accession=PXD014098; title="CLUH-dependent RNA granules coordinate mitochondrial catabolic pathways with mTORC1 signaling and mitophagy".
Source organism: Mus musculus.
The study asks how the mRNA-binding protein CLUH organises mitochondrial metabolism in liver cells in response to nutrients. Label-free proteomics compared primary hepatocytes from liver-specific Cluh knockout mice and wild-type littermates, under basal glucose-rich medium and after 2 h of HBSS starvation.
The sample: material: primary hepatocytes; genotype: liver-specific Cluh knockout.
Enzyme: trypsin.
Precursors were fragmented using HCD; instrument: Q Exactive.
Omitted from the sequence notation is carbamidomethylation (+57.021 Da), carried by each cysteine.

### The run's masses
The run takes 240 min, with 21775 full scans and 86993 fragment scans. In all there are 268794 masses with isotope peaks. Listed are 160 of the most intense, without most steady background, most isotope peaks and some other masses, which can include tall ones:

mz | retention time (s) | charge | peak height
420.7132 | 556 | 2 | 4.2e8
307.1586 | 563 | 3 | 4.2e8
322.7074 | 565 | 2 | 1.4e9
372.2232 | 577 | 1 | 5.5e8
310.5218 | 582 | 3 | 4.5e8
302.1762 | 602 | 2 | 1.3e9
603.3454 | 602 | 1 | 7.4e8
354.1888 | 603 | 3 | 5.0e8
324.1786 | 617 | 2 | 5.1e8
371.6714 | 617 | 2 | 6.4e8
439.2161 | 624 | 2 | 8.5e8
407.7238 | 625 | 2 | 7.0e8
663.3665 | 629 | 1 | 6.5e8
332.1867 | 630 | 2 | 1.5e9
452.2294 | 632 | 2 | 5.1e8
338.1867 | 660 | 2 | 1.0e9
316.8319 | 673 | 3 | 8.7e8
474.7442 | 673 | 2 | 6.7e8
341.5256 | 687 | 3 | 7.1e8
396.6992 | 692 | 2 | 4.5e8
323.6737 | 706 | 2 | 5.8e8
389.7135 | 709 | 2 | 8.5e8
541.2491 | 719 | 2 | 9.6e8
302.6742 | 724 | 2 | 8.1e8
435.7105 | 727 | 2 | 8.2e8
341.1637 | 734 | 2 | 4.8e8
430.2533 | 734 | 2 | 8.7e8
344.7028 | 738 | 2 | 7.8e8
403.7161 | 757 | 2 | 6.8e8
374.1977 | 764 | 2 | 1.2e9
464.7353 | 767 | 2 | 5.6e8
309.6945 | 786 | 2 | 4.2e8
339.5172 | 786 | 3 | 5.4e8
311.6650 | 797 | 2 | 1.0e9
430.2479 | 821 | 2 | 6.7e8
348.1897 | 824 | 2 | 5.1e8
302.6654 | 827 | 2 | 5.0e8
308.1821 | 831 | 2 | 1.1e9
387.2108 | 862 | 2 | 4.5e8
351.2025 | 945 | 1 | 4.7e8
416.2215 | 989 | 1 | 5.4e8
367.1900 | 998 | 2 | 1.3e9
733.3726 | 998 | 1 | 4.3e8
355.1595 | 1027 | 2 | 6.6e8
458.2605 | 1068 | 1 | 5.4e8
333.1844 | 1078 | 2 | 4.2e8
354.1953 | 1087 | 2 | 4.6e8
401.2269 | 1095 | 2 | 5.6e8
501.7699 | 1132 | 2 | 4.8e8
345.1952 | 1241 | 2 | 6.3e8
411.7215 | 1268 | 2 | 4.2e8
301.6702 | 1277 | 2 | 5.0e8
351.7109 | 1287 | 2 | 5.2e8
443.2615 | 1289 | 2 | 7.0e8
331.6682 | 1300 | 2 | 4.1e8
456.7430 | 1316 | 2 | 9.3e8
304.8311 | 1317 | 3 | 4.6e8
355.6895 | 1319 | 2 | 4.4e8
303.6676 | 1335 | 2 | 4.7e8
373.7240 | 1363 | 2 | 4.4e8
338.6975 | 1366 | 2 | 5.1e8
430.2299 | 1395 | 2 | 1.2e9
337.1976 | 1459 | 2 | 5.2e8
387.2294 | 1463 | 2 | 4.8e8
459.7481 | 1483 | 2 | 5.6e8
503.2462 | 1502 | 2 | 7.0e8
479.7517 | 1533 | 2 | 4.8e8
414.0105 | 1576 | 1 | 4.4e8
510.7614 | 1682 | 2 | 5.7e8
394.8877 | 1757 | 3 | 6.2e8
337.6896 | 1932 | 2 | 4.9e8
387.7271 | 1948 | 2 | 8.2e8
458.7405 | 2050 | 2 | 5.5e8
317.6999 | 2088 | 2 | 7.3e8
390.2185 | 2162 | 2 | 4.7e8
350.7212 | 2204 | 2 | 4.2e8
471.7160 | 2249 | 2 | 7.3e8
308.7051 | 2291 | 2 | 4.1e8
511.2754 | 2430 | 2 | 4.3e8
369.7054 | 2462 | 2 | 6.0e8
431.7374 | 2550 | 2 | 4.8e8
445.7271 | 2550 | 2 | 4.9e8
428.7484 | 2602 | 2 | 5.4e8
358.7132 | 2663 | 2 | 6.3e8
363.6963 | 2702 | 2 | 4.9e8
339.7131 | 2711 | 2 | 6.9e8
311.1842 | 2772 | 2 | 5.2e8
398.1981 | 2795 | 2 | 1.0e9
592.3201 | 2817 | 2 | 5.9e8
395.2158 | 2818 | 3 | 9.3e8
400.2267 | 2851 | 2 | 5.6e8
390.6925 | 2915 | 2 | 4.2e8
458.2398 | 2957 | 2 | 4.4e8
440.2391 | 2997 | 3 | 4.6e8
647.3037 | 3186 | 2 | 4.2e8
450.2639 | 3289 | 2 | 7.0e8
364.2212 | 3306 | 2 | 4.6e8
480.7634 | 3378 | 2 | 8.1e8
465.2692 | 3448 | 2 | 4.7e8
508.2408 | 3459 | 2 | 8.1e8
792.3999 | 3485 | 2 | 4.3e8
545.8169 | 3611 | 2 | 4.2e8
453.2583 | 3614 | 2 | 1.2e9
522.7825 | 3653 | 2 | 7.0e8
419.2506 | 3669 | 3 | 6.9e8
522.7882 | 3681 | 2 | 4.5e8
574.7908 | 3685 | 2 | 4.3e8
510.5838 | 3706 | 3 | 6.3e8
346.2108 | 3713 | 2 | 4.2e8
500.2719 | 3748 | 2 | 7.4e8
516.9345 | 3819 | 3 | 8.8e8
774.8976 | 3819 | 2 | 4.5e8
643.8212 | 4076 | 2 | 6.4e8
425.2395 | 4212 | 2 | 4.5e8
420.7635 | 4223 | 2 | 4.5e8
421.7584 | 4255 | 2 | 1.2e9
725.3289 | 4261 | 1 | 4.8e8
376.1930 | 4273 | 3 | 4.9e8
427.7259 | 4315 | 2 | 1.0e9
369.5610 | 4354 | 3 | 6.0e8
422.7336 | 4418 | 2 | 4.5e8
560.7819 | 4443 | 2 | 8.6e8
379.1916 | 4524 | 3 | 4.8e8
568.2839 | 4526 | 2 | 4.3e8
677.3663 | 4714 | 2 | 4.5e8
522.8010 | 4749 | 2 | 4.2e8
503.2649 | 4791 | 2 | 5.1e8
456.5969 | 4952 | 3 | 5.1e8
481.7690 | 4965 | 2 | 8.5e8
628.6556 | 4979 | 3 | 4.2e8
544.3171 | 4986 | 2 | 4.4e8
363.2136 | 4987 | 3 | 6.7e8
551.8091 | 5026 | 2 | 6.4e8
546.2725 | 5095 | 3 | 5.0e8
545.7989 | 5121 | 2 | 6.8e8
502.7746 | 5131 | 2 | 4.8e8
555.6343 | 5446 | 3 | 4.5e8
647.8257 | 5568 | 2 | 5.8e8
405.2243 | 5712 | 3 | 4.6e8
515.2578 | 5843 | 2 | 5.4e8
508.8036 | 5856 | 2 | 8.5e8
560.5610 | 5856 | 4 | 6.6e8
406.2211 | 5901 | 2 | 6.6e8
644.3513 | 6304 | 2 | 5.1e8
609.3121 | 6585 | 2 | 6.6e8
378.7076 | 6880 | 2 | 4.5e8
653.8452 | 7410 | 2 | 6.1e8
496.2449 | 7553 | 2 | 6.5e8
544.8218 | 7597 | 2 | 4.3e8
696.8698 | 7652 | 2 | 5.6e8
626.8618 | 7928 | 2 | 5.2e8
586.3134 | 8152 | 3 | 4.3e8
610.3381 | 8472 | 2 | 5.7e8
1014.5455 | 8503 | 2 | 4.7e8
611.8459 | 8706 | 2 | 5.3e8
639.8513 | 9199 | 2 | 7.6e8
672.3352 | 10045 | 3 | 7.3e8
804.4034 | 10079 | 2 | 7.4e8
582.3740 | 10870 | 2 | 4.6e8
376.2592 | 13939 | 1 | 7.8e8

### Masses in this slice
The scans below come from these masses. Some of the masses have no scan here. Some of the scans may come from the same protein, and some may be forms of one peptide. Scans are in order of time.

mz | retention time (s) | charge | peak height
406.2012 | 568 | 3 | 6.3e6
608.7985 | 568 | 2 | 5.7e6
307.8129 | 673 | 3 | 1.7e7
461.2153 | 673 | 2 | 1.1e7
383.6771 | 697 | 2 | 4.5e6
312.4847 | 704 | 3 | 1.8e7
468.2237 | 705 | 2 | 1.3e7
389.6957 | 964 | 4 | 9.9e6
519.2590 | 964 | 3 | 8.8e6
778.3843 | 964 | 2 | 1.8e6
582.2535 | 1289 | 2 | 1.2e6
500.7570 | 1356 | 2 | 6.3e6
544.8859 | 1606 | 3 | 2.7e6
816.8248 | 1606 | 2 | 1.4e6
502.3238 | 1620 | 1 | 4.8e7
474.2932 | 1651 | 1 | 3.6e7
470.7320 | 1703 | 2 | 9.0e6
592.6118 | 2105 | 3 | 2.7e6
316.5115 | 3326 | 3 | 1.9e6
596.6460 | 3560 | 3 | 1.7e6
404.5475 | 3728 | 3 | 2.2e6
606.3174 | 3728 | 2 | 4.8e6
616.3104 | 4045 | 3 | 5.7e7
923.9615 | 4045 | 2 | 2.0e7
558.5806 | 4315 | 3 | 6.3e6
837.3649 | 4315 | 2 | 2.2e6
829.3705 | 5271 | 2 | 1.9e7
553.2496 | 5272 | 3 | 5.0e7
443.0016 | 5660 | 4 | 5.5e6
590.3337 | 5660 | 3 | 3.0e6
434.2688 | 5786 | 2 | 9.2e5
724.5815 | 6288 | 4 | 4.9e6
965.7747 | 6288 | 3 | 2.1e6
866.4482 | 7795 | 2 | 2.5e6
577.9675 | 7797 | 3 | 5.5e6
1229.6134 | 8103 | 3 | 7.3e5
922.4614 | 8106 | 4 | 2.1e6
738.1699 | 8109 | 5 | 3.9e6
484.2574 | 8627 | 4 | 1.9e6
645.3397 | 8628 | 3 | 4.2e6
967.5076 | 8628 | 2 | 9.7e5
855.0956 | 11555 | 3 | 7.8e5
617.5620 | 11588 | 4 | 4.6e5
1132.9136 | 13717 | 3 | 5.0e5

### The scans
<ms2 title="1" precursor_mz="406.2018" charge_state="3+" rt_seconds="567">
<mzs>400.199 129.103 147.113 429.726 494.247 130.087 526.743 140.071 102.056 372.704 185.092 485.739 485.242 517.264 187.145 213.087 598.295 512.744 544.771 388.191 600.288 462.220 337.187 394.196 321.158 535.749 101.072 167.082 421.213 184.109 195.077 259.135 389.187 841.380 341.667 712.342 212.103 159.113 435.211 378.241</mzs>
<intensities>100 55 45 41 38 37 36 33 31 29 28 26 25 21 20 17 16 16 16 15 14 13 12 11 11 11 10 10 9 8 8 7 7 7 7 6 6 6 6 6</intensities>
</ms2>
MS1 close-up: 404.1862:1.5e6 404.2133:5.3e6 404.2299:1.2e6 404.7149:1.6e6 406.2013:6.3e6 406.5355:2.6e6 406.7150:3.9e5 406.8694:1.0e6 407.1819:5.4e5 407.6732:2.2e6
Match: QTENARPSGEK
ID confidence: 0.99
Could also be: -
Source protein: LIM domain and actin-binding protein 1 (Lima1, Q9ERG0)
Annotation: {"400.199": "parent-H2O+++", "129.103": "y1-H2O", "147.113": "y1", "429.726": "y8++", "494.247": "y9++", "130.087": "y1-NH3", "526.743": "b10-H2O++", "102.056": "Imm-E", "372.704": "y7++", "185.092": "internal-PS", "485.739": "y9-NH3++", "485.242": "y9-H2O++", "517.264": "y5", "213.087": "b2-NH3", "544.771": "y10++", "462.220": "b9-H2O++", "337.187": "y6++", "535.749": "b10++", "101.072": "a1", "167.082": "internal-PS-H2O", "421.213": "y8-NH3++", "259.135": "y5++", "341.667": "b6-H2O++", "212.103": "b2-H2O"}

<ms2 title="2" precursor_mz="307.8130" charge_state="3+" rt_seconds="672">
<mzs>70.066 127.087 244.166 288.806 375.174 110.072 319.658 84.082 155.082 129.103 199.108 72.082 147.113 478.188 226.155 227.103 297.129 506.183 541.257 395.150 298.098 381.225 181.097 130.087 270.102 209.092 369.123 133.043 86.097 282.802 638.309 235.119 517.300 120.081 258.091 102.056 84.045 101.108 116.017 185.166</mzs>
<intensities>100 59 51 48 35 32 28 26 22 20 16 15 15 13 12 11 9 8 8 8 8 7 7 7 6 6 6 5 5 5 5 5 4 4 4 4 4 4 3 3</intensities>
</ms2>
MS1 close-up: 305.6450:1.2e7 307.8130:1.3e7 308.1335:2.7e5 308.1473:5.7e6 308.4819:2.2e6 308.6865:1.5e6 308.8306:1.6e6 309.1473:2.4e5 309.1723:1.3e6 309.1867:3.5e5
Match: GPEPCHPK
ID confidence: 0.99
Could also be: -
Source protein: Cornifin-A (Sprr1a, Q62266)
Annotation: {"70.066": "Imm-P", "127.087": "a2", "244.166": "y2", "288.806": "y7+++", "375.174": "y6-H2O++", "110.072": "Imm-H", "319.658": "y5++", "84.082": "Imm-K-NH3", "155.082": "b2", "129.103": "y1-H2O", "199.108": "internal-PE-CO", "147.113": "y1", "226.155": "y2-H2O", "227.103": "internal-PE", "541.257": "y4", "395.150": "internal-PCH", "298.098": "internal-CH", "381.225": "y3", "130.087": "y1-NH3", "270.102": "internal-CH-CO", "209.092": "internal-PE-H2O", "133.043": "Imm-C(cam)", "638.309": "y5", "235.119": "internal-HP", "258.091": "internal-PC", "102.056": "Imm-E", "84.045": "Imm-E-H2O", "101.108": "Imm-K"}

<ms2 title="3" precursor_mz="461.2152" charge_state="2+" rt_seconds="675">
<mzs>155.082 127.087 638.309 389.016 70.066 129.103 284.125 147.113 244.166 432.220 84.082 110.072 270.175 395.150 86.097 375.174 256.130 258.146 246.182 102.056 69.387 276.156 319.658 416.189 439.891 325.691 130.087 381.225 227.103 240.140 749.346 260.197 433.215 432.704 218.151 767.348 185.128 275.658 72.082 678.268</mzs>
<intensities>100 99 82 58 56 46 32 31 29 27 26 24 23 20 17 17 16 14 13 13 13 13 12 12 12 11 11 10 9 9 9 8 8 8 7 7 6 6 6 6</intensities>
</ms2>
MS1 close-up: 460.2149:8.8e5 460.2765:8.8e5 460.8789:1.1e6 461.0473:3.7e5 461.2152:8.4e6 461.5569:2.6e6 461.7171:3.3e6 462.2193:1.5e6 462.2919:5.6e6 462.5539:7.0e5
Same neutral mass as scan 2, in a different charge state and at about the same time. Shared peaks include scan 2's b2, y1, y2, y3, y5 and y5++.
Match: GPEPCHPK
ID confidence: 0.99
Could also be: -
Source protein: Cornifin-A (Sprr1a, Q62266)
Annotation: {"155.082": "b2", "127.087": "a2", "638.309": "y5", "70.066": "Imm-P", "129.103": "y1-H2O", "284.125": "b3", "147.113": "y1", "244.166": "y2", "84.082": "Imm-K-NH3", "110.072": "Imm-H", "395.150": "internal-PCH", "375.174": "y6-H2O++", "256.130": "a3", "102.056": "Imm-E", "319.658": "y5++", "130.087": "y1-NH3", "381.225": "y3", "227.103": "internal-PE", "749.346": "y6-H2O", "432.704": "y7++", "767.348": "y6", "678.268": "b6"}

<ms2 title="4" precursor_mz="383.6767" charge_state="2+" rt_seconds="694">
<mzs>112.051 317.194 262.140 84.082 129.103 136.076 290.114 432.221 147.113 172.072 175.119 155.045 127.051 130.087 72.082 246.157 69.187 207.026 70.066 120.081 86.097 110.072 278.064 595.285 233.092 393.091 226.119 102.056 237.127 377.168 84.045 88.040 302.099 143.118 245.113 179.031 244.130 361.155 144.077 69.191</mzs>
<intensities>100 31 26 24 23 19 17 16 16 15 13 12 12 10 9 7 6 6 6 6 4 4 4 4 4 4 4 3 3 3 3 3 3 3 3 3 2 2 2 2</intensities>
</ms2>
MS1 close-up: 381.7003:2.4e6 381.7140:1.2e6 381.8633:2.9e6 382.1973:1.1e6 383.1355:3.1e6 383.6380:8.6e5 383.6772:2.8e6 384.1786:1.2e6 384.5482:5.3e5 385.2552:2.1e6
Match: GNYDAAR
ID confidence: 0.99
Could also be: -
Source protein: Serum amyloid A-3 protein (Saa3, P04918)
Annotation: {"317.194": "y3", "136.076": "Imm-Y", "432.221": "y4", "172.072": "b2", "175.119": "y1", "155.045": "b2-NH3", "246.157": "y2", "595.285": "y5", "88.040": "Imm-D", "144.077": "a2"}

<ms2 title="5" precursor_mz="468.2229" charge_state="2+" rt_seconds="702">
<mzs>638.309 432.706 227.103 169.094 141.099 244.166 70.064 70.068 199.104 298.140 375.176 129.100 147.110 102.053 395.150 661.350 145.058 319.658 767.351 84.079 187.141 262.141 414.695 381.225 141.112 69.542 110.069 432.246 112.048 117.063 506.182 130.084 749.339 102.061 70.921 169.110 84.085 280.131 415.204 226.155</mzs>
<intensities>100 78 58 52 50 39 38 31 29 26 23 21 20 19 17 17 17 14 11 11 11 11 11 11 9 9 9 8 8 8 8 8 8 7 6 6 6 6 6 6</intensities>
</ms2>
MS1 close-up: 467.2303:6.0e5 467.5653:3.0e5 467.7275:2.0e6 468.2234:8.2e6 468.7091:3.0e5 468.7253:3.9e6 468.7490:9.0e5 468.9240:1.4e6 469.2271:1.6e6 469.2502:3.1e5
Match: APEPCHPK
ID confidence: 0.99
Could also be: -
Source protein: Cornifin-A (Sprr1a, Q62266) (or a close relative)
Annotation: {"638.309": "y5", "432.706": "y7++", "227.103": "internal-PE", "244.166": "y2", "70.064": "Imm-P", "298.140": "b3", "375.176": "y6-H2O++", "395.150": "internal-PCH", "319.658": "y5++", "767.351": "y6", "381.225": "y3", "749.339": "y6-H2O", "280.131": "b3-H2O", "226.155": "y2-H2O"}

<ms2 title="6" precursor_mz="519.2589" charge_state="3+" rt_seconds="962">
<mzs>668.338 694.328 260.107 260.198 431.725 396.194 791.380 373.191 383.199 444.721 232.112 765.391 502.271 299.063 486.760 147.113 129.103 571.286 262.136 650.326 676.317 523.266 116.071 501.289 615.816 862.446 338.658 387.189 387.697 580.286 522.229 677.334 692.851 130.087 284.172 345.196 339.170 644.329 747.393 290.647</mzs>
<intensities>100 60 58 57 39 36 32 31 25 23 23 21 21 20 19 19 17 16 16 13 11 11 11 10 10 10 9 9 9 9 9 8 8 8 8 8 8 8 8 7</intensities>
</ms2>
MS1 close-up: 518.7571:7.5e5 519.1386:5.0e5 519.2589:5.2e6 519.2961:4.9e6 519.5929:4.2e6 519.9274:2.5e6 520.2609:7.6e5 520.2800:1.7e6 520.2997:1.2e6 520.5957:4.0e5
Match: GGGPGPRDPPPGETHK
ID confidence: 0.99
Could also be: -
Source protein: Ras-related protein R-Ras (Rras, P10833)
Annotation: {"668.338": "y6", "694.328": "b8", "431.725": "y8++", "396.194": "b9++", "791.380": "b9", "383.199": "y7++", "444.721": "b10++", "765.391": "y7", "147.113": "y1", "129.103": "y1-H2O", "571.286": "y5", "650.326": "y6-H2O", "676.317": "b8-H2O", "523.266": "internal-PGPRD", "615.816": "y11++", "862.446": "y8", "338.658": "b8-H2O++", "387.189": "b9-H2O++", "522.229": "internal-PGETH", "692.851": "y13++", "130.087": "y1-NH3", "284.172": "y2", "644.329": "y12++"}

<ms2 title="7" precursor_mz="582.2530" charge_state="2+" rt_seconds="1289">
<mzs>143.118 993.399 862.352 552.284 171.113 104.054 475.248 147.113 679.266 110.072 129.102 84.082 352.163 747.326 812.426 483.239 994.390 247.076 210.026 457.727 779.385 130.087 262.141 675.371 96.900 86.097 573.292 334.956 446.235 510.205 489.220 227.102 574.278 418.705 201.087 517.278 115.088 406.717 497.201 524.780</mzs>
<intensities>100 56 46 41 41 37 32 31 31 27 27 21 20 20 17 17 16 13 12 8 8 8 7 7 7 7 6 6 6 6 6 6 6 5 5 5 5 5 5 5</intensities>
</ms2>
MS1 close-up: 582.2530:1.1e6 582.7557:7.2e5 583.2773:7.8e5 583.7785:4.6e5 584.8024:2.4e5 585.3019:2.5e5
Match: AVMDDDANNAK
ID confidence: 0.99
Could also be: -
Source protein: CD81 antigen (Cd81, P35762)
Annotation: {"143.118": "a2", "993.399": "y9", "862.352": "y8", "171.113": "b2", "104.054": "Imm-M", "147.113": "y1", "129.102": "y1-H2O", "84.082": "Imm-K-NH3", "747.326": "y7", "247.076": "internal-MD", "130.087": "y1-NH3", "446.235": "y4", "517.278": "y5", "497.201": "y9++"}

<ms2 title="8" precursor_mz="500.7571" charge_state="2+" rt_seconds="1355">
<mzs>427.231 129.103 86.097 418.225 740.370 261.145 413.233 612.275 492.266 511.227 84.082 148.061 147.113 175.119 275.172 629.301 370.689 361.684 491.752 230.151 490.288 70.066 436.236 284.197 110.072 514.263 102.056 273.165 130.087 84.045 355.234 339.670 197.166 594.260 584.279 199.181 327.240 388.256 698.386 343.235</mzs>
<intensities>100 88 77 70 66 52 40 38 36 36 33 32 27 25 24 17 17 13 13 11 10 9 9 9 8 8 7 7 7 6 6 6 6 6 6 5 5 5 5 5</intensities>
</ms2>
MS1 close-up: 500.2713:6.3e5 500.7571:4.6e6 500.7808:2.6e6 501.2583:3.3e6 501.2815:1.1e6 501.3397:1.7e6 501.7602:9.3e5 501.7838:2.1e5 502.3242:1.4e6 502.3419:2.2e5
Match: (pyro)-QQRDTKLE
ID confidence: 0.99
Could also be: -
Source protein: Glucose-6-phosphate isomerase (Gpi, P06745)
Annotation: {"427.231": "b7++", "86.097": "Imm-L/I", "418.225": "b7-H2O++", "740.370": "b6", "261.145": "y2", "612.275": "b5", "511.227": "b4", "84.082": "Imm-K-NH3", "148.061": "y1", "370.689": "b6++", "361.684": "b6-H2O++", "491.752": "parent-H2O++", "230.151": "internal-TK", "490.288": "y4", "436.236": "y7-H2O++", "102.056": "Imm-E", "84.045": "a1", "594.260": "b5-H2O", "584.279": "a5", "343.235": "internal-TKL"}

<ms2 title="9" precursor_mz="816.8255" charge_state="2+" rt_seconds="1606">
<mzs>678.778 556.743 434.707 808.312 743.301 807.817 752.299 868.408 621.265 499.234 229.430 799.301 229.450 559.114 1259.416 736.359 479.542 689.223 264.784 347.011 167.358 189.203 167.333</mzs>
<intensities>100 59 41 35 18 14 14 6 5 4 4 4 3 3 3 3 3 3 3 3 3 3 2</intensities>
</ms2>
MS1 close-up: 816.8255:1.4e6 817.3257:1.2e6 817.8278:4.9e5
Match: RNRYYDEDEDEE
ID confidence: 0.98
Could also be: -
Source protein: LIM domain and actin-binding protein 1 (Lima1, Q9ERG0)
Annotation: {"678.778": "b10++", "556.743": "b8++", "434.707": "b6++", "808.312": "parent-NH3++", "743.301": "b11++", "807.817": "parent-H2O++", "868.408": "b6", "621.265": "b9++", "499.234": "b7++", "736.359": "b5-NH3"}

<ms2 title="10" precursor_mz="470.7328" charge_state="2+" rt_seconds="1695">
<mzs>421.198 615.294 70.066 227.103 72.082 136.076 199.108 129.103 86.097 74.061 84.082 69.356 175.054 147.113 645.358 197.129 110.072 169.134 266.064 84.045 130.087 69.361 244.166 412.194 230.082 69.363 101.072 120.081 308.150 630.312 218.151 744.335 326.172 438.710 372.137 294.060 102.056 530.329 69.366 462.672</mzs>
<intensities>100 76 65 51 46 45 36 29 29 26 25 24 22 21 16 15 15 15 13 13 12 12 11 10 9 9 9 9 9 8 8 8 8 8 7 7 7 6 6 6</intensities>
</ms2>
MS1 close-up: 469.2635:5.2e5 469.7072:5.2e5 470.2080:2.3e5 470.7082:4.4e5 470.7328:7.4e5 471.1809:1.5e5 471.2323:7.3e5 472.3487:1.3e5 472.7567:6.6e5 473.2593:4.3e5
Match: VPEPCNPK
ID confidence: 0.99
Could also be: -
Source protein: Cornifin-A (Sprr1a, Q62266)
Annotation: {"421.198": "y7++", "615.294": "y5", "70.066": "Imm-P", "227.103": "internal-PE", "72.082": "Imm-V", "199.108": "internal-PE-CO", "129.103": "y1-H2O", "84.082": "Imm-K-NH3", "147.113": "y1", "197.129": "b2", "169.134": "a2", "84.045": "Imm-E-H2O", "130.087": "y1-NH3", "244.166": "y2", "412.194": "y7-H2O++", "308.150": "y5++", "744.335": "y6", "326.172": "b3", "372.137": "internal-PCN", "102.056": "Imm-E"}

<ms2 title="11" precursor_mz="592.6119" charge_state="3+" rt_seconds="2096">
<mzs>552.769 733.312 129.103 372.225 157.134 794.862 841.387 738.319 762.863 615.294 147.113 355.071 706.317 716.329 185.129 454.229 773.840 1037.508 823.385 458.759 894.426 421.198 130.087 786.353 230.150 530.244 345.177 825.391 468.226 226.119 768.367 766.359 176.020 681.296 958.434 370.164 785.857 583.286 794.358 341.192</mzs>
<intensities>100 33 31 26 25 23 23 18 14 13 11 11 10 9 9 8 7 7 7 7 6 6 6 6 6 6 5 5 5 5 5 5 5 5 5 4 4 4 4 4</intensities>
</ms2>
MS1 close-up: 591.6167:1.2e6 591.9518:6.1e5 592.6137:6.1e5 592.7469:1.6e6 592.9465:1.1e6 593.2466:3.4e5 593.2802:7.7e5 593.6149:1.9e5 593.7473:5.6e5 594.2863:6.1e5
Compared with scan 10, this peptide measures about 835.36 Da heavier. Shared peaks include scan 10's y1, y5 and y7++.
Match: TKDPCHPVPEPCNPK
ID confidence: 0.90
Could also be: -
Source protein: Cornifin-A (Sprr1a, Q62266)
Annotation: {"129.103": "y1-H2O", "841.387": "y7", "615.294": "y5", "147.113": "y1", "716.329": "y12++", "773.840": "y13++", "1037.508": "y9", "823.385": "y7-H2O", "421.198": "y7++", "130.087": "y1-NH3", "230.150": "b2", "345.177": "b3", "468.226": "b8++", "370.164": "b6++"}

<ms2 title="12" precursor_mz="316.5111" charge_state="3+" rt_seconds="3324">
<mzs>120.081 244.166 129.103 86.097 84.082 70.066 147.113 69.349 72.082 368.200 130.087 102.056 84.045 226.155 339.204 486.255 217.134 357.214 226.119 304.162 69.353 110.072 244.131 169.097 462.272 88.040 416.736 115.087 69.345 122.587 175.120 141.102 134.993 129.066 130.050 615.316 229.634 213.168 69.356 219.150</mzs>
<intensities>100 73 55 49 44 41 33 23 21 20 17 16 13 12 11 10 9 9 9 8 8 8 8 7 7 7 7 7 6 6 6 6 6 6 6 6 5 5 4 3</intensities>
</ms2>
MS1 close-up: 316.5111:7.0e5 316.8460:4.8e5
Match: DKLEFAPK
ID confidence: 0.99
Could also be: -
Source protein: Small integral membrane protein 12 (Smim12, Q78RX3)
Annotation: {"120.081": "Imm-F", "244.166": "y2", "129.103": "y1-H2O", "86.097": "Imm-L/I", "84.082": "Imm-K-NH3", "70.066": "Imm-P", "147.113": "y1", "130.087": "y1-NH3", "102.056": "Imm-E", "84.045": "Imm-E-H2O", "226.155": "y2-H2O", "339.204": "b3-H2O", "486.255": "b4", "357.214": "b3", "226.119": "b2-H2O", "244.131": "b2", "169.097": "internal-AP", "462.272": "y4", "88.040": "a1", "122.587": "y2++", "141.102": "internal-AP-CO", "615.316": "b5-H2O"}

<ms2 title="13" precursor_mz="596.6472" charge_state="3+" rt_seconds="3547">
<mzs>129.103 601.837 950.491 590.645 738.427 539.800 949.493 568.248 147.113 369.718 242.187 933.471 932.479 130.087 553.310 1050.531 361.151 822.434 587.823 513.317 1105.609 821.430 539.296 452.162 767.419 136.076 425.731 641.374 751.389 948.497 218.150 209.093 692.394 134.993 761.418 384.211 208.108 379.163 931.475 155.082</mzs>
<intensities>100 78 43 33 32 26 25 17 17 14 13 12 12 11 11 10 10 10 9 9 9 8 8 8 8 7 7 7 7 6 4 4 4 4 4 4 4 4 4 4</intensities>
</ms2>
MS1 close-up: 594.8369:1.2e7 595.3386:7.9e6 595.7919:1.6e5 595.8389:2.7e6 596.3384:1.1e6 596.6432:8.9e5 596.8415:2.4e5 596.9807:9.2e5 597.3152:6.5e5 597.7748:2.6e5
Match: QPCTVPPQLHQQQVK
ID confidence: 0.90
Could also be: -
Source protein: Cornifin-A (Sprr1a, Q62266)
Annotation: {"129.103": "y1-H2O", "601.837": "y10++", "590.645": "parent-H2O+++", "147.113": "y1", "130.087": "y1-NH3", "553.310": "y9++", "1105.609": "y9", "821.430": "y14-H2O++", "767.419": "y6", "209.093": "b2-NH3", "384.211": "y6++", "208.108": "b2-H2O"}

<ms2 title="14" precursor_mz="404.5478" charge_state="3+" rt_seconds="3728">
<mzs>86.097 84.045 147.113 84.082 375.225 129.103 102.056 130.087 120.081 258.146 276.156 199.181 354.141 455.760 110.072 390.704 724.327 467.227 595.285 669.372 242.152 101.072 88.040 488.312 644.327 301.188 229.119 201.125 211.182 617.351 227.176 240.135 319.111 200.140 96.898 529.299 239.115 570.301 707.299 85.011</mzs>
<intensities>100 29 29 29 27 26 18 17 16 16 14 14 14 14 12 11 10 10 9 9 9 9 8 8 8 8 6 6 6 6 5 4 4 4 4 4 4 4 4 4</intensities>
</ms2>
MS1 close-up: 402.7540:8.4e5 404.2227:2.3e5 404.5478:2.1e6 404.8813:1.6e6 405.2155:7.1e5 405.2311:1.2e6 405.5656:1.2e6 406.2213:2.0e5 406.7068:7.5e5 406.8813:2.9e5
Match: DTHIQEIVEK
ID confidence: 0.99
Could also be: -
Source protein: Nicotinamide/nicotinic acid mononucleotide adenylyltransferase 3 (Nmnat3, Q99JR6)
Annotation: {"86.097": "Imm-L/I", "84.045": "Imm-E-H2O", "147.113": "y1", "84.082": "Imm-K-NH3", "375.225": "y3", "129.103": "y1-H2O", "102.056": "Imm-E", "130.087": "y1-NH3", "258.146": "y2-H2O", "276.156": "y2", "354.141": "b3", "110.072": "Imm-H", "724.327": "b6", "467.227": "b4", "595.285": "b5", "242.152": "internal-IQ", "101.072": "Imm-Q", "88.040": "a1", "488.312": "y4", "229.119": "internal-VE", "201.125": "internal-VE-CO", "617.351": "y5", "239.115": "internal-TH", "707.299": "b6-NH3"}

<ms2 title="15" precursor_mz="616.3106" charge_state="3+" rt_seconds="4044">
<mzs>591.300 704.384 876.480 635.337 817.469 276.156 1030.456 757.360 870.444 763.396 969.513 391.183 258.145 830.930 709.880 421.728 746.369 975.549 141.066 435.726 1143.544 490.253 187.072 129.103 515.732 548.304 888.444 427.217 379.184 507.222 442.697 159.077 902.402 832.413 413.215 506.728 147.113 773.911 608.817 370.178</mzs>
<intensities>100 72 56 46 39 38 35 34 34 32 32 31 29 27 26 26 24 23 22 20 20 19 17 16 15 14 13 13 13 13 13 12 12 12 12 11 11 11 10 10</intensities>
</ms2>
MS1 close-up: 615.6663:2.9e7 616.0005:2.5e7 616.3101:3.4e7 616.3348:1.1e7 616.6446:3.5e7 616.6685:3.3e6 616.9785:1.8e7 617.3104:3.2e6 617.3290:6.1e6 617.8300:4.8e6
Match: ADNQTRDTQLITVDEK
ID confidence: 0.99
Could also be: -
Source protein: NADH dehydrogenase [ubiquinone] iron-sulfur protein 4, mitochondrial (Ndufs4, Q9CXZ1)
Annotation: {"591.300": "y5", "704.384": "y6", "817.469": "y7", "276.156": "y2", "1030.456": "b9", "391.183": "y3", "258.145": "y2-H2O", "830.930": "y14++", "709.880": "y12++", "1143.544": "b10", "490.253": "y4", "187.072": "b2", "129.103": "y1-H2O", "515.732": "b9++", "888.444": "y15++", "507.222": "b9-NH3++", "442.697": "b8-H2O++", "159.077": "a2", "902.402": "b8", "506.728": "b9-H2O++", "147.113": "y1", "773.911": "y13++"}

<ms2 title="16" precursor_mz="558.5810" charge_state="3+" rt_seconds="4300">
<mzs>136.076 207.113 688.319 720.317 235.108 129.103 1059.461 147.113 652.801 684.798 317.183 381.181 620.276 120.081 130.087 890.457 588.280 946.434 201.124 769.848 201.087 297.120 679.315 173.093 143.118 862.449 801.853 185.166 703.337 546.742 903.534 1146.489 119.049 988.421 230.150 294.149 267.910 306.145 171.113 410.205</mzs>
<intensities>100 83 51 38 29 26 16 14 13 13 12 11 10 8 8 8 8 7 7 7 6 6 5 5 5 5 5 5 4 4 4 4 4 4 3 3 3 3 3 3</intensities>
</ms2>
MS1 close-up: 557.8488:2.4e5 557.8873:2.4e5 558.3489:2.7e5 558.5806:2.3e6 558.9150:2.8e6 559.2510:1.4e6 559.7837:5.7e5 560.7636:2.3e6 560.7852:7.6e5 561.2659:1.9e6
Match: AYAEFYRNYDSM(ox)K
ID confidence: 0.99
Could also be: -
Source protein: Cytochrome c oxidase subunit 6C (Cox6c, Q9CPQ1)
Annotation: {"136.076": "Imm-Y", "207.113": "a2", "688.319": "y11-CH4SO++", "720.317": "y11++", "235.108": "b2", "129.103": "y1-H2O", "147.113": "y1", "652.801": "y10-CH4SO++", "684.798": "y10++", "317.183": "y3-CH4SO", "381.181": "y3", "620.276": "y9++", "120.081": "Imm-F", "130.087": "y1-NH3", "588.280": "y9-CH4SO++", "769.848": "y12-CH4SO++", "201.087": "internal-AE", "173.093": "internal-AE-CO", "801.853": "y12++", "546.742": "y8++", "230.150": "y2-CH4SO", "294.149": "y2", "306.145": "b3"}

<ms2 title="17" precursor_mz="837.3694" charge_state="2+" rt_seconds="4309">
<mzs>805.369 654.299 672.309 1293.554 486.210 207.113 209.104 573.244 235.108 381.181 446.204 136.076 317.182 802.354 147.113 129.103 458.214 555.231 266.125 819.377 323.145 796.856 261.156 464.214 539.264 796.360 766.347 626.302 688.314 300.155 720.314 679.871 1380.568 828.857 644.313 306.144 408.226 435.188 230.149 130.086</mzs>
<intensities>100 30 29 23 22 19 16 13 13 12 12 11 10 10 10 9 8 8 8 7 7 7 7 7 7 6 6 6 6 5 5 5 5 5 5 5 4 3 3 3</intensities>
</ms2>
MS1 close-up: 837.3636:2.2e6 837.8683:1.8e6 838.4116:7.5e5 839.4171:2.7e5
The same neutral mass as scan 16, in a different charge state and at about the same time. Shared peaks include that scan's b2, b3, y1, y3 and y11++.
Match: AYAEFYRNYDSM(ox)K
ID confidence: 0.99
Could also be: -
Source protein: Cytochrome c oxidase subunit 6C (Cox6c, Q9CPQ1)
Annotation: {"805.369": "parent-CH4SO++", "1293.554": "b10", "207.113": "a2", "235.108": "b2", "381.181": "y3", "136.076": "Imm-Y", "317.182": "y3-CH4SO", "147.113": "y1", "129.103": "y1-H2O", "688.314": "y11-CH4SO++", "720.314": "y11++", "828.857": "parent-NH3++", "306.144": "b3", "435.188": "b4", "230.149": "y2-CH4SO", "130.086": "y1-NH3"}

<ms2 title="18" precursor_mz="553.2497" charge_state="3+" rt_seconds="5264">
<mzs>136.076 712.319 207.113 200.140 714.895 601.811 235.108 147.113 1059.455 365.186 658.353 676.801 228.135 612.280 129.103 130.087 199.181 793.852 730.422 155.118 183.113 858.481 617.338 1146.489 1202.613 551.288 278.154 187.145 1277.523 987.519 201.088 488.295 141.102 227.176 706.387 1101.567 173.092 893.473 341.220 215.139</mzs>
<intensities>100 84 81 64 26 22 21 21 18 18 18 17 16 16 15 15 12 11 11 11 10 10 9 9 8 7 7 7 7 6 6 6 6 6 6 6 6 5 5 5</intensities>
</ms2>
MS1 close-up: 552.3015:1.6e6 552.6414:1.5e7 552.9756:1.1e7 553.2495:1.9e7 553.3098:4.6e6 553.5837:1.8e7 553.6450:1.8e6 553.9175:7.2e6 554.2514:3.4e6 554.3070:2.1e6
Against scan 16, the neutral mass is about 15.99 Da lighter. Recurring here: that scan's b2 and y1. Moved by the same mass, divided by the ion's charge: scan 16's y2 to 278.154, y3 to 365.186, y9++ to 612.280, y10++ to 676.801, y11++ to 712.319.
Match: AYAEFYRNYDSMK
ID confidence: 0.99
Could also be: -
Source protein: Cytochrome c oxidase subunit 6C (Cox6c, Q9CPQ1)
Annotation: {"136.076": "Imm-Y", "712.319": "y11++", "207.113": "a2", "235.108": "b2", "147.113": "y1", "1059.455": "y8-NH3", "365.186": "y3", "676.801": "y10++", "612.280": "y9++", "129.103": "y1-H2O", "130.087": "y1-NH3", "793.852": "y12++", "278.154": "y2", "201.088": "internal-AE", "173.092": "internal-AE-CO"}
Probably co-isolated: NILLTNEQLENARK, 3+, precursor 552.64. Ions: b2 228.135, b3 341.220, y4 488.295, y5 617.338, y6 730.422, y7 858.481, y8 987.519, y9 1101.567, y10 1202.613

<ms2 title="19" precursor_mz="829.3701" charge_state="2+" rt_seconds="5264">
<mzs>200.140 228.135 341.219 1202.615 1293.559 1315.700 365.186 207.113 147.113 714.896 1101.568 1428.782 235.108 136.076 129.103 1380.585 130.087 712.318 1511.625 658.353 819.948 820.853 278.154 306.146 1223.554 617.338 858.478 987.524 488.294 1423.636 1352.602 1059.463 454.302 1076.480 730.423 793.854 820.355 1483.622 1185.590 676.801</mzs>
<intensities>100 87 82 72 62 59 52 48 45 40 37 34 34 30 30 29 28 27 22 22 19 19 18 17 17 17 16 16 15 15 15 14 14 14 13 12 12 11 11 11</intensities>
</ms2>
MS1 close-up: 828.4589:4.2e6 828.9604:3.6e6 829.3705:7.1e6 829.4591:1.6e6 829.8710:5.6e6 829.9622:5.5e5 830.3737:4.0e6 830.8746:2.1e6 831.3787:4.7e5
The same neutral mass as scan 18, in a different charge state and at about the same time. Recurring here: that scan's b2, y1, y2, y3, y10++, y11++ and y12++.
Match: AYAEFYRNYDSMK
ID confidence: 0.99
Could also be: -
Source protein: Cytochrome c oxidase subunit 6C (Cox6c, Q9CPQ1)
Annotation: {"1293.559": "b10", "365.186": "y3", "207.113": "a2", "147.113": "y1", "235.108": "b2", "136.076": "Imm-Y", "129.103": "y1-H2O", "1380.585": "b11", "130.087": "y1-NH3", "712.318": "y11++", "1511.625": "b12", "820.853": "parent-NH3++", "278.154": "y2", "306.146": "b3", "1223.554": "y9", "1423.636": "y11", "1352.602": "y10", "1059.463": "y8-NH3", "1076.480": "y8", "793.854": "y12++", "676.801": "y10++"}
Probably co-isolated: NILLTNEQLENARK, 2+, precursor 828.46. Ions: b2 228.135, b3 341.219, b4 454.302, y4 488.294, y5 617.338, y6 730.423, y7 858.478, y8 987.524, y9 1101.568, y10 1202.615, y11 1315.700, y12 1428.782

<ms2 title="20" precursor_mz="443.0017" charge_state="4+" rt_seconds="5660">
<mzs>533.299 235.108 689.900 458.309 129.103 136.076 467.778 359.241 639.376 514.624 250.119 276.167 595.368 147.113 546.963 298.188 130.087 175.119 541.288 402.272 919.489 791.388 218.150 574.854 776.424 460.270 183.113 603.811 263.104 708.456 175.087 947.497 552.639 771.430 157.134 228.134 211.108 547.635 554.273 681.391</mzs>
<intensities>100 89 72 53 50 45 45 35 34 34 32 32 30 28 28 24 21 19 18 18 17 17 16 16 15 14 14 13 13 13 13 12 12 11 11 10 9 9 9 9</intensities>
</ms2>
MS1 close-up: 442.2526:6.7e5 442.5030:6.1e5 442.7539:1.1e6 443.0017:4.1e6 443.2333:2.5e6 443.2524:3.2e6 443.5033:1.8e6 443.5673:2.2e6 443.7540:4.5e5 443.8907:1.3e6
Match: INYTENRAVLHVALR
ID confidence: 0.99
Could also be: -
Source protein: Glucose-6-phosphate isomerase (Gpi, P06745)
Annotation: {"689.900": "y12++", "458.309": "y4", "136.076": "Imm-Y", "359.241": "y3", "639.376": "y11++", "514.624": "y13+++", "595.368": "y5", "298.188": "y5++", "175.119": "y1", "574.854": "y10++", "460.270": "y12+++", "708.456": "y6", "552.639": "y14+++", "771.430": "y13++", "228.134": "b2", "211.108": "b2-NH3", "681.391": "y12-NH3++"}

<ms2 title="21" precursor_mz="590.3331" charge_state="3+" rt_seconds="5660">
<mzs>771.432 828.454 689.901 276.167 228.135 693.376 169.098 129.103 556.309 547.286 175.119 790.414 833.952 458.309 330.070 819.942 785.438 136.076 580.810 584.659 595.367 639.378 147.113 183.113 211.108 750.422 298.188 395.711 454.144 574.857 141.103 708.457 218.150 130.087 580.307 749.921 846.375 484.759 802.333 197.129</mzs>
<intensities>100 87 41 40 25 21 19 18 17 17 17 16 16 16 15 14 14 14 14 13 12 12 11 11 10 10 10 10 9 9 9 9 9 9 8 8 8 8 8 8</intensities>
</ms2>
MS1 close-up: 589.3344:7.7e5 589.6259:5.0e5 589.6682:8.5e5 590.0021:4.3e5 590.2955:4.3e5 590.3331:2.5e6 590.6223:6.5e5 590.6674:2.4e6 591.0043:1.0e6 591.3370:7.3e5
Same neutral mass as scan 20, at another charge and at about the same time. The peaks in common include scan 20's y4, y5, y5++, y6, y10++, y11++, y12++ and y13++.
Match: INYTENRAVLHVALR
ID confidence: 0.99
Could also be: -
Source protein: Glucose-6-phosphate isomerase (Gpi, P06745)
Annotation: {"771.432": "y13++", "828.454": "y14++", "689.901": "y12++", "228.135": "b2", "175.119": "y1", "458.309": "y4", "819.942": "y14-NH3++", "136.076": "Imm-Y", "584.659": "parent-NH3+++", "595.367": "y5", "639.378": "y11++", "211.108": "b2-NH3", "298.188": "y5++", "574.857": "y10++", "708.457": "y6"}

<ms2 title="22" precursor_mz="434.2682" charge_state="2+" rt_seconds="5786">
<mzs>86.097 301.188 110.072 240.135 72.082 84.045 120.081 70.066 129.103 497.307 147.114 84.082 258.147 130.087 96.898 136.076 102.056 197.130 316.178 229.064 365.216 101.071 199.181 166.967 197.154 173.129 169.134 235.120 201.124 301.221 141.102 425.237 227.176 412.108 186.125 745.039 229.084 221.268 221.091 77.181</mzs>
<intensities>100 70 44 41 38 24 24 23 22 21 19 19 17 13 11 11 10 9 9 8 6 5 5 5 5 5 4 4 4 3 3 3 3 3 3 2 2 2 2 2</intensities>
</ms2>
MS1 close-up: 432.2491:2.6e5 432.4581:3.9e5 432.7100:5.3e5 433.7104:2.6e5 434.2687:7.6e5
Match: GSLLPVPGK
ID confidence: 0.50
Could also be: -
Source protein: Protein YIPF1 (Yipf1, Q91VU1), if the peptide is right
Annotation: {"86.097": "Imm-L/I", "301.188": "y3", "240.135": "b3-H2O", "72.082": "Imm-V", "70.066": "Imm-P", "129.103": "y1-H2O", "497.307": "y5", "147.114": "y1", "84.082": "Imm-K-NH3", "258.147": "b3", "130.087": "y1-NH3", "197.130": "internal-PV", "199.181": "internal-LL-CO", "173.129": "internal-SL-CO", "169.134": "internal-PV-CO", "201.124": "internal-SL", "227.176": "internal-LL", "186.125": "y2-H2O"}

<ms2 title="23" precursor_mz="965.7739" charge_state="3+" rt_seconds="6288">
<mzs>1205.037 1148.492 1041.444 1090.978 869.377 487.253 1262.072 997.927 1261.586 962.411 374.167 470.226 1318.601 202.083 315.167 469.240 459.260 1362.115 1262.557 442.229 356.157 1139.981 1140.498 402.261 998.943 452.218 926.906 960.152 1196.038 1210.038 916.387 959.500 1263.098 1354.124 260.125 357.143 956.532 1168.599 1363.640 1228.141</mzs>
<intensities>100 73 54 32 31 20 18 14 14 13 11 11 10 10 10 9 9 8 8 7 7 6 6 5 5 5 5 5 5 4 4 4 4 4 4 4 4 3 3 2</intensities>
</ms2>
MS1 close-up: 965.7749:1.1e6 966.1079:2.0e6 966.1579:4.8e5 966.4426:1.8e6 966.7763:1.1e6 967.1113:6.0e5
Match: TASNIIDVSAADSQGMEQHEYMDRAR
ID confidence: 0.90
Could also be: -
Source protein: Ragulator complex protein LAMTOR1 (Lamtor1, Q9CQ22)
Annotation: {"1205.037": "y21++", "1148.492": "y20++", "1041.444": "y18++", "1090.978": "y19++", "869.377": "y14++", "487.253": "b5", "997.927": "y17++", "1261.586": "y22++", "962.411": "y16++", "374.167": "b4", "470.226": "b5-NH3", "1318.601": "y23++", "202.083": "internal-SN", "315.167": "internal-SNI", "469.240": "b5-H2O", "459.260": "a5", "1362.115": "y24++", "356.157": "b4-H2O", "1139.981": "y20-NH3++", "402.261": "y3", "1196.038": "y21-H2O++", "260.125": "b3", "357.143": "b4-NH3"}

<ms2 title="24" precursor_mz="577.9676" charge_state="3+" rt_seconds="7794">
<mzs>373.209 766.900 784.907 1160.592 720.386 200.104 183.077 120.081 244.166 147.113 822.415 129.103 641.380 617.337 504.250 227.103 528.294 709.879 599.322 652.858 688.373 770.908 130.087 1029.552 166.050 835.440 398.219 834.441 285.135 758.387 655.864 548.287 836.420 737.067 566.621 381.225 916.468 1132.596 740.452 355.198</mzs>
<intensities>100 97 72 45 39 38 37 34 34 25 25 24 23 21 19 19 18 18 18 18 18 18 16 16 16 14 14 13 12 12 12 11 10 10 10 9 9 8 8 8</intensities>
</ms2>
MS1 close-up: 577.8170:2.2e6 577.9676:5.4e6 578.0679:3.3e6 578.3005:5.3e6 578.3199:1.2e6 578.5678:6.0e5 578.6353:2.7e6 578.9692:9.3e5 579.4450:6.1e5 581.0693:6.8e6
Match: AQNNAERIFALMPEK
ID confidence: 0.99
Could also be: -
Source protein: Small ribosomal subunit protein mS39 (Ptcd3, Q14C51)
Annotation: {"373.209": "y3", "766.900": "y13++", "200.104": "b2", "183.077": "b2-NH3", "120.081": "Imm-F", "147.113": "y1", "822.415": "y14-NH3++", "129.103": "y1-H2O", "617.337": "y5", "504.250": "y4", "227.103": "internal-PE", "709.879": "y12++", "599.322": "y5-H2O", "652.858": "y11++", "688.373": "y6", "130.087": "y1-NH3", "835.440": "y7", "758.387": "y13-NH3++", "355.198": "y3-H2O"}

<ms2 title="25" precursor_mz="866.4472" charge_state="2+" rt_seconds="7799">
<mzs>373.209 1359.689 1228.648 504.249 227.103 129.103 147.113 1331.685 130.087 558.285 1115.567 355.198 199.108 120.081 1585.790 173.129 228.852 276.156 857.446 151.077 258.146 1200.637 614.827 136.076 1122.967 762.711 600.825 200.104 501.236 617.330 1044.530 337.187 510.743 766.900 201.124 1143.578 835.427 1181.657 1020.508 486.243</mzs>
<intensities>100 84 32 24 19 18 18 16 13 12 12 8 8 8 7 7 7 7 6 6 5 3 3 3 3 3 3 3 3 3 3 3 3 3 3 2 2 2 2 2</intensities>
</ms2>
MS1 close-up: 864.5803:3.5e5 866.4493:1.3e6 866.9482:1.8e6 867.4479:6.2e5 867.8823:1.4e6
The same neutral mass as scan 24, at another charge and at about the same time. The peaks in common include scan 24's b2, y1, y3, y4, y5 and y13++.
Match: AQNNAERIFALMPEK
ID confidence: 0.99
Could also be: -
Source protein: Small ribosomal subunit protein mS39 (Ptcd3, Q14C51)
Annotation: {"373.209": "y3", "1359.689": "b12", "1228.648": "b11", "504.249": "y4", "227.103": "internal-PE", "129.103": "y1-H2O", "147.113": "y1", "1331.685": "a12", "130.087": "y1-NH3", "558.285": "b10++", "1115.567": "b10", "355.198": "y3-H2O", "199.108": "internal-PE-CO", "120.081": "Imm-F", "1585.790": "b14", "276.156": "y2", "857.446": "parent-H2O++", "258.146": "y2-H2O", "614.827": "b11++", "200.104": "b2", "617.330": "y5", "1044.530": "b9", "766.900": "y13++", "486.243": "y4-H2O"}

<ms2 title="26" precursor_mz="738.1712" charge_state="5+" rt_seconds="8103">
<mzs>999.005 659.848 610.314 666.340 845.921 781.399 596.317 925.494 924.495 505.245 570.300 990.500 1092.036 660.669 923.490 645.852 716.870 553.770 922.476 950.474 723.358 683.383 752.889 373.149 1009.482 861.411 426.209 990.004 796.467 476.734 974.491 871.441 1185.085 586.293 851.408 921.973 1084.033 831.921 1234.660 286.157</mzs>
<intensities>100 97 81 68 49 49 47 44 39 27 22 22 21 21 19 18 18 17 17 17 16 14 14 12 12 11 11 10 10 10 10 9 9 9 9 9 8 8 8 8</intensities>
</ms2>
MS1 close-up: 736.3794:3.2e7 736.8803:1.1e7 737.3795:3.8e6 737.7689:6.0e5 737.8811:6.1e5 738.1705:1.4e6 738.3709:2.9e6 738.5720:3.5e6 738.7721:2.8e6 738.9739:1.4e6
Match: SGARVDHQTGPIVWGEPGTNGQHAFYQLIHQGTK
ID confidence: 0.99
Could also be: -
Source protein: Glucose-6-phosphate isomerase (Gpi, P06745)
Annotation: {"999.005": "y18++", "659.848": "b13++", "610.314": "b12++", "666.340": "y18+++", "845.921": "b16++", "781.399": "b15++", "505.245": "b10++", "570.300": "y5", "990.500": "y18-NH3++", "1092.036": "y20++", "553.770": "b11++", "922.476": "y16++ M+1", "950.474": "y17++", "723.358": "b7", "683.383": "y6", "752.889": "b14++", "373.149": "internal-WGE", "1009.482": "b10", "426.209": "b8++", "990.004": "y18-H2O++", "796.467": "y7", "476.734": "b9++", "871.441": "y15++", "1185.085": "y21++", "586.293": "b6", "851.408": "b8", "921.973": "y16++", "1234.660": "y10", "286.157": "internal-VW"}

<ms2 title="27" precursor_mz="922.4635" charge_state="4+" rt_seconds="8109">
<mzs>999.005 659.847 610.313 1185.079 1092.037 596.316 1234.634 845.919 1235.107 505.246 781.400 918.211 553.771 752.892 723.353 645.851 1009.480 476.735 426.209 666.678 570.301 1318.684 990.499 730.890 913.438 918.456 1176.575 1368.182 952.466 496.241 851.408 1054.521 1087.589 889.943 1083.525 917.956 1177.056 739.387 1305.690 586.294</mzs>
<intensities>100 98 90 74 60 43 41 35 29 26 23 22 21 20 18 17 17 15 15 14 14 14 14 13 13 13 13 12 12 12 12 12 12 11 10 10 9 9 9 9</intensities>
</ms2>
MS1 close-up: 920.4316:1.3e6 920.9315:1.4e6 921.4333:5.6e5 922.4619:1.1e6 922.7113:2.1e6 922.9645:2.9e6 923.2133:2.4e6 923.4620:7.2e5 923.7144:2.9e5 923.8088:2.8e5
Same neutral mass as scan 26, at another charge and at about the same time. Shared peaks include scan 26's b13++, b14++, b15++, b16++, y5, y18++, y20++ and y21++.
Match: SGARVDHQTGPIVWGEPGTNGQHAFYQLIHQGTK
ID confidence: 0.90
Could also be: -
Source protein: Glucose-6-phosphate isomerase (Gpi, P06745)
Annotation: {"999.005": "y18++", "659.847": "b13++", "610.313": "b12++", "1185.079": "y21++", "1092.037": "y20++", "845.919": "b16++", "505.246": "b10++", "781.400": "b15++", "918.211": "parent-NH3++++", "553.771": "b11++", "752.892": "b14++", "723.353": "b7", "1009.480": "b10", "476.735": "b9++", "426.209": "b8++", "570.301": "y5", "1318.684": "b13", "990.499": "y18-NH3++", "918.456": "parent-NH3++++ M+1", "1176.575": "y21-NH3++", "1368.182": "y25++", "952.466": "b9", "496.241": "b10-H2O++", "851.408": "b8", "1054.521": "y19-H2O++", "1087.589": "y9", "1083.525": "y20-NH3++", "917.956": "parent-H2O++++", "1305.690": "y11", "586.294": "b6"}

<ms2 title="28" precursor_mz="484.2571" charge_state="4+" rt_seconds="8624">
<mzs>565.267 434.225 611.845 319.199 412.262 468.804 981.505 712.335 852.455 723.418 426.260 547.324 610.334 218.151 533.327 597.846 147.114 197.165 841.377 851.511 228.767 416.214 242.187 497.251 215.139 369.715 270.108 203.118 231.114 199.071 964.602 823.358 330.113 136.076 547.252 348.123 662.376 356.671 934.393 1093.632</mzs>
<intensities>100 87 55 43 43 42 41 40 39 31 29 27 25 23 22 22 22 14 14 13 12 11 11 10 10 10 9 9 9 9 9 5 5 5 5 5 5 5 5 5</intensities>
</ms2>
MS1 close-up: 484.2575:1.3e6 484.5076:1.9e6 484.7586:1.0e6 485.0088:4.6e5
Match: KIPRNELLEEFMDTAK
ID confidence: 0.99
Could also be: -
Source protein: Small ribosomal subunit protein mS39 (Ptcd3, Q14C51)
Annotation: {"565.267": "y5", "434.225": "y4", "611.845": "b10++", "319.199": "y3", "712.335": "y6", "723.418": "internal-PRNELL", "426.260": "b7++", "547.324": "b9++", "610.334": "internal-PRNEL", "218.151": "y2", "147.114": "y1", "841.377": "y7", "851.511": "b7", "416.214": "y4-H2O", "242.187": "b2", "497.251": "internal-PRNE", "369.715": "b6++", "964.602": "b8", "330.113": "internal-MDT-H2O", "547.252": "y5-H2O", "348.123": "internal-MDT", "356.671": "y6++", "1093.632": "b9"}

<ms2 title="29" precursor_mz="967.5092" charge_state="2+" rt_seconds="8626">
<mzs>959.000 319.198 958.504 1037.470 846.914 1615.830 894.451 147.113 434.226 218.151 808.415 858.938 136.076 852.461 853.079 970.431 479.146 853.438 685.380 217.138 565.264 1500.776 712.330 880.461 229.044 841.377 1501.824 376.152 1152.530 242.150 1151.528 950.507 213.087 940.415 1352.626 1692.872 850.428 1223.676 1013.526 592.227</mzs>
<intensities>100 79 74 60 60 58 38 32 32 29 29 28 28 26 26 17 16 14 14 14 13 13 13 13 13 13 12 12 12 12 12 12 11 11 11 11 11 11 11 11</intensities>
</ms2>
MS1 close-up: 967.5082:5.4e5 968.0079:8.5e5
The same neutral mass as scan 28, at another charge and at about the same time. Recurring here: scan 28's y1, y2, y3, y4, y5, y6 and y7.
Match: KIPRNELLEEFMDTAK
ID confidence: 0.99
Could also be: -
Source protein: Small ribosomal subunit protein mS39 (Ptcd3, Q14C51)
Annotation: {"959.000": "parent-NH3++", "319.198": "y3", "958.504": "parent-H2O++", "846.914": "y14++", "1615.830": "b13", "894.451": "b15++", "147.113": "y1", "434.226": "y4", "218.151": "y2", "808.415": "b13++", "858.938": "b14++", "970.431": "y8", "685.380": "b11++", "565.264": "y5", "1500.776": "b12", "712.330": "y6", "841.377": "y7", "850.428": "b14-NH3++"}

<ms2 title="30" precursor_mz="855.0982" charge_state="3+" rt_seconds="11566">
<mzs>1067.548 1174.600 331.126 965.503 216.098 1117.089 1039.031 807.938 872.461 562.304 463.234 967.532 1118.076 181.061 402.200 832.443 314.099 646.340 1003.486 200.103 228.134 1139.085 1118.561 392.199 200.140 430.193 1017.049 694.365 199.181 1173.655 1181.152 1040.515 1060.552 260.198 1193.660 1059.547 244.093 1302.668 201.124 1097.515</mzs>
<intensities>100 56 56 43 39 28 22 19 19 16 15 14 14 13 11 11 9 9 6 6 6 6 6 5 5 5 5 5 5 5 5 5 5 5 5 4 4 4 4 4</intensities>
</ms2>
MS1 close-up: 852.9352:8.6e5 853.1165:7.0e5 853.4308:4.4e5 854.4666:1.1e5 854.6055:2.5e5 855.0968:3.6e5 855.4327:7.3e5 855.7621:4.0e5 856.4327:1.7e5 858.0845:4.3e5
Match: SQDVGFWEGEVVRELSVEEQIK
ID confidence: 0.90
Could also be: -
Source protein: LIM domain and actin-binding protein 1 (Lima1, Q9ERG0)
Annotation: {"1067.548": "y18++", "1174.600": "y20++", "331.126": "b3", "965.503": "y16++", "216.098": "b2", "1117.089": "y19++", "1039.031": "y17++", "807.938": "y14++", "872.461": "y15++", "402.200": "a4", "832.443": "y7", "314.099": "b3-NH3", "646.340": "y5", "430.193": "b4", "260.198": "y2", "244.093": "internal-QD", "201.124": "internal-LS"}

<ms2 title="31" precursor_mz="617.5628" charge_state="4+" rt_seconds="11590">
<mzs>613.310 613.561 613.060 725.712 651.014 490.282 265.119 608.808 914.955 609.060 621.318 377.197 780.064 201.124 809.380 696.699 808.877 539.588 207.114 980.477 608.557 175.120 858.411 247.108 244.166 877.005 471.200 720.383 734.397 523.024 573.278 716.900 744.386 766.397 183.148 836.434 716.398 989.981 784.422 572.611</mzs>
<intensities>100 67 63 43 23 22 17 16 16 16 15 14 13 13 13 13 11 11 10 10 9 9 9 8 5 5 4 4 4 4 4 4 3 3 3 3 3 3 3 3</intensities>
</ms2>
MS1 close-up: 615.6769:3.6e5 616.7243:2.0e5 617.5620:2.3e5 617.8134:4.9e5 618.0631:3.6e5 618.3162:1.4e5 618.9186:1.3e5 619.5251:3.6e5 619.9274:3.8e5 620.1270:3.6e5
Match: EYSHTFRDALREEVLMLMAR
ID confidence: 0.99
Could also be: -
Source protein: Small ribosomal subunit protein mS39 (Ptcd3, Q14C51)
Annotation: {"613.310": "parent-NH3++++", "613.561": "parent-NH3++++ M+1", "613.060": "parent-H2O++++", "725.712": "y18+++", "651.014": "y16+++", "490.282": "y4", "265.119": "a2", "914.955": "b15-H2O++", "621.318": "y5", "377.197": "y3", "780.064": "y19+++", "809.380": "b13-NH3++", "696.699": "y17+++", "808.877": "b13-H2O++", "980.477": "b16-H2O++", "175.120": "y1", "858.411": "b14-H2O++", "734.397": "y6", "716.900": "y12++ M+1", "716.398": "y12++"}

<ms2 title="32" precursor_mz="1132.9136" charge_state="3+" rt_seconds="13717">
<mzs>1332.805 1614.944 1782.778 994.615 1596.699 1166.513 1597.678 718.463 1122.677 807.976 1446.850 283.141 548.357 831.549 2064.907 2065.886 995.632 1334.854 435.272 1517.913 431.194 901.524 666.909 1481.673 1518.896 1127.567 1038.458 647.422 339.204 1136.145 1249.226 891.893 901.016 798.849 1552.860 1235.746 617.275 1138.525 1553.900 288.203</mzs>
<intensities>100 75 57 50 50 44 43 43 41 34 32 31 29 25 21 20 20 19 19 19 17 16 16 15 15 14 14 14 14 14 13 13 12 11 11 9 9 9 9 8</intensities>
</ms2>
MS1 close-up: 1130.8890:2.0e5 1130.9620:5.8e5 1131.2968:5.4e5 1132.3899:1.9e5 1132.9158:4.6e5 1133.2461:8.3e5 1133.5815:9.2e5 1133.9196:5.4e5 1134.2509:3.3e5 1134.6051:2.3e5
Match: STYEDQSARQPAFDWPANPLQYIAVLFLR
ID confidence: 0.90
Could also be: -
Source protein: Small ribosomal subunit protein mS39 (Ptcd3, Q14C51)
Annotation: {"1332.805": "y11", "1614.944": "y14", "1782.778": "b15", "994.615": "y8", "1596.699": "b14", "1166.513": "b10", "718.463": "y6", "1122.677": "y9", "807.976": "y14++", "1446.850": "y12", "283.141": "internal-PAN", "548.357": "y4", "831.549": "y7", "2064.907": "b18", "435.272": "y3", "431.194": "internal-PAFD", "901.524": "y15++ M+1", "666.909": "y11++", "1481.673": "b13", "1038.458": "b9", "647.422": "y5", "339.204": "internal-PLQ", "891.893": "b15++", "901.016": "y15++", "798.849": "b14++", "1235.746": "y10", "617.275": "internal-PAFDW", "288.203": "y2"}

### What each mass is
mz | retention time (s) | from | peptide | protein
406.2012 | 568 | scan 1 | QTENARPSGEK | Lima1
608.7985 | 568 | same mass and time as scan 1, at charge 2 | QTENARPSGEK | Lima1
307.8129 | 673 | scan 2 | GPEPCHPK | Sprr1a
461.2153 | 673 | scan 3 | GPEPCHPK | Sprr1a
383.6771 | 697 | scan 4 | GNYDAAR | Saa3
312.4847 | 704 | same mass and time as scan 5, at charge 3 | APEPCHPK | Sprr1a (or a close relative)
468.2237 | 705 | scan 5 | APEPCHPK | Sprr1a (or a close relative)
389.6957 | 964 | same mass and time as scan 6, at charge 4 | GGGPGPRDPPPGETHK | Rras
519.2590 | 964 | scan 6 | GGGPGPRDPPPGETHK | Rras
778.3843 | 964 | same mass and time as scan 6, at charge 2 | GGGPGPRDPPPGETHK | Rras
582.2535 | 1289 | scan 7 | AVMDDDANNAK | Cd81
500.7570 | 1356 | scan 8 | (pyro)-QQRDTKLE | Gpi
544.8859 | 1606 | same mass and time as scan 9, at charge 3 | RNRYYDEDEDEE | Lima1
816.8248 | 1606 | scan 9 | RNRYYDEDEDEE | Lima1
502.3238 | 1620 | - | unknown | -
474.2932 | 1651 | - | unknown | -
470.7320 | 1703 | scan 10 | VPEPCNPK | Sprr1a
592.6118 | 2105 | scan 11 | TKDPCHPVPEPCNPK | Sprr1a
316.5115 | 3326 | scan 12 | DKLEFAPK | Smim12
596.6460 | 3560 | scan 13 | QPCTVPPQLHQQQVK | Sprr1a
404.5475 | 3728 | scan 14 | DTHIQEIVEK | Nmnat3
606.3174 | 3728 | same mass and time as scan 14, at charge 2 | DTHIQEIVEK | Nmnat3
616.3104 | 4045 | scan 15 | ADNQTRDTQLITVDEK | Ndufs4
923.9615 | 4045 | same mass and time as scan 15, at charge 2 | ADNQTRDTQLITVDEK | Ndufs4
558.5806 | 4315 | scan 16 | AYAEFYRNYDSM(ox)K | Cox6c
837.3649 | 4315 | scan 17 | AYAEFYRNYDSM(ox)K | Cox6c
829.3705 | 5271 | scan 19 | AYAEFYRNYDSMK | Cox6c
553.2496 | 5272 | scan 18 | AYAEFYRNYDSMK | Cox6c
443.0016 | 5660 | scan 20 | INYTENRAVLHVALR | Gpi
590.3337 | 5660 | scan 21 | INYTENRAVLHVALR | Gpi
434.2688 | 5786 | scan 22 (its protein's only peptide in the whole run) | GSLLPVPGK (only a guess) | Yipf1, if the peptide is right (rests on one peptide)
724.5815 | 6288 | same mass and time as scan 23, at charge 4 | TASNIIDVSAADSQGMEQHEYMDRAR | Lamtor1
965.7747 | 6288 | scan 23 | TASNIIDVSAADSQGMEQHEYMDRAR | Lamtor1
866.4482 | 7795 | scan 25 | AQNNAERIFALMPEK | Ptcd3
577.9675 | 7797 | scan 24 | AQNNAERIFALMPEK | Ptcd3
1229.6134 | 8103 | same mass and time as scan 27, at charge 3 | SGARVDHQTGPIVWGEPGTNGQHAFYQLIHQGTK | Gpi
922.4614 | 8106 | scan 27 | SGARVDHQTGPIVWGEPGTNGQHAFYQLIHQGTK | Gpi
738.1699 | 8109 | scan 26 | SGARVDHQTGPIVWGEPGTNGQHAFYQLIHQGTK | Gpi
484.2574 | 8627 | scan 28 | KIPRNELLEEFMDTAK | Ptcd3
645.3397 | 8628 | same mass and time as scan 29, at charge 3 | KIPRNELLEEFMDTAK | Ptcd3
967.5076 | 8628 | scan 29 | KIPRNELLEEFMDTAK | Ptcd3
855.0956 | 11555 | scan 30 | SQDVGFWEGEVVRELSVEEQIK | Lima1
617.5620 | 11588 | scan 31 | EYSHTFRDALREEVLMLMAR | Ptcd3
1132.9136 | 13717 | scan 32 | STYEDQSARQPAFDWPANPLQYIAVLFLR | Ptcd3

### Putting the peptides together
- Scans 1, 9 and 30: 3 peptides of LIM domain and actin-binding protein 1 (Lima1, Q9ERG0). These scans cover residues 634-644 and 720-753 of its 753 residues.
- Scans 2, 3, 5, 10, 11 and 13: 5 peptides of Cornifin-A (Sprr1a, Q62266). These scans cover residues 8-22 and 37-67 of its 144 residues. 1 of the peptides could also come from a close relative.
- Scans 8, 20, 21, 26 and 27: 3 peptides of Glucose-6-phosphate isomerase (Gpi, P06745). These scans cover residues 90-104, 367-400 and 551-558 of its 558 residues.
- Scans 24, 25, 28, 29, 31 and 32: 4 peptides of Small ribosomal subunit protein mS39 (Ptcd3, Q14C51). These scans cover residues 239-253, 518-537, 557-585 and 604-619 of its 685 residues.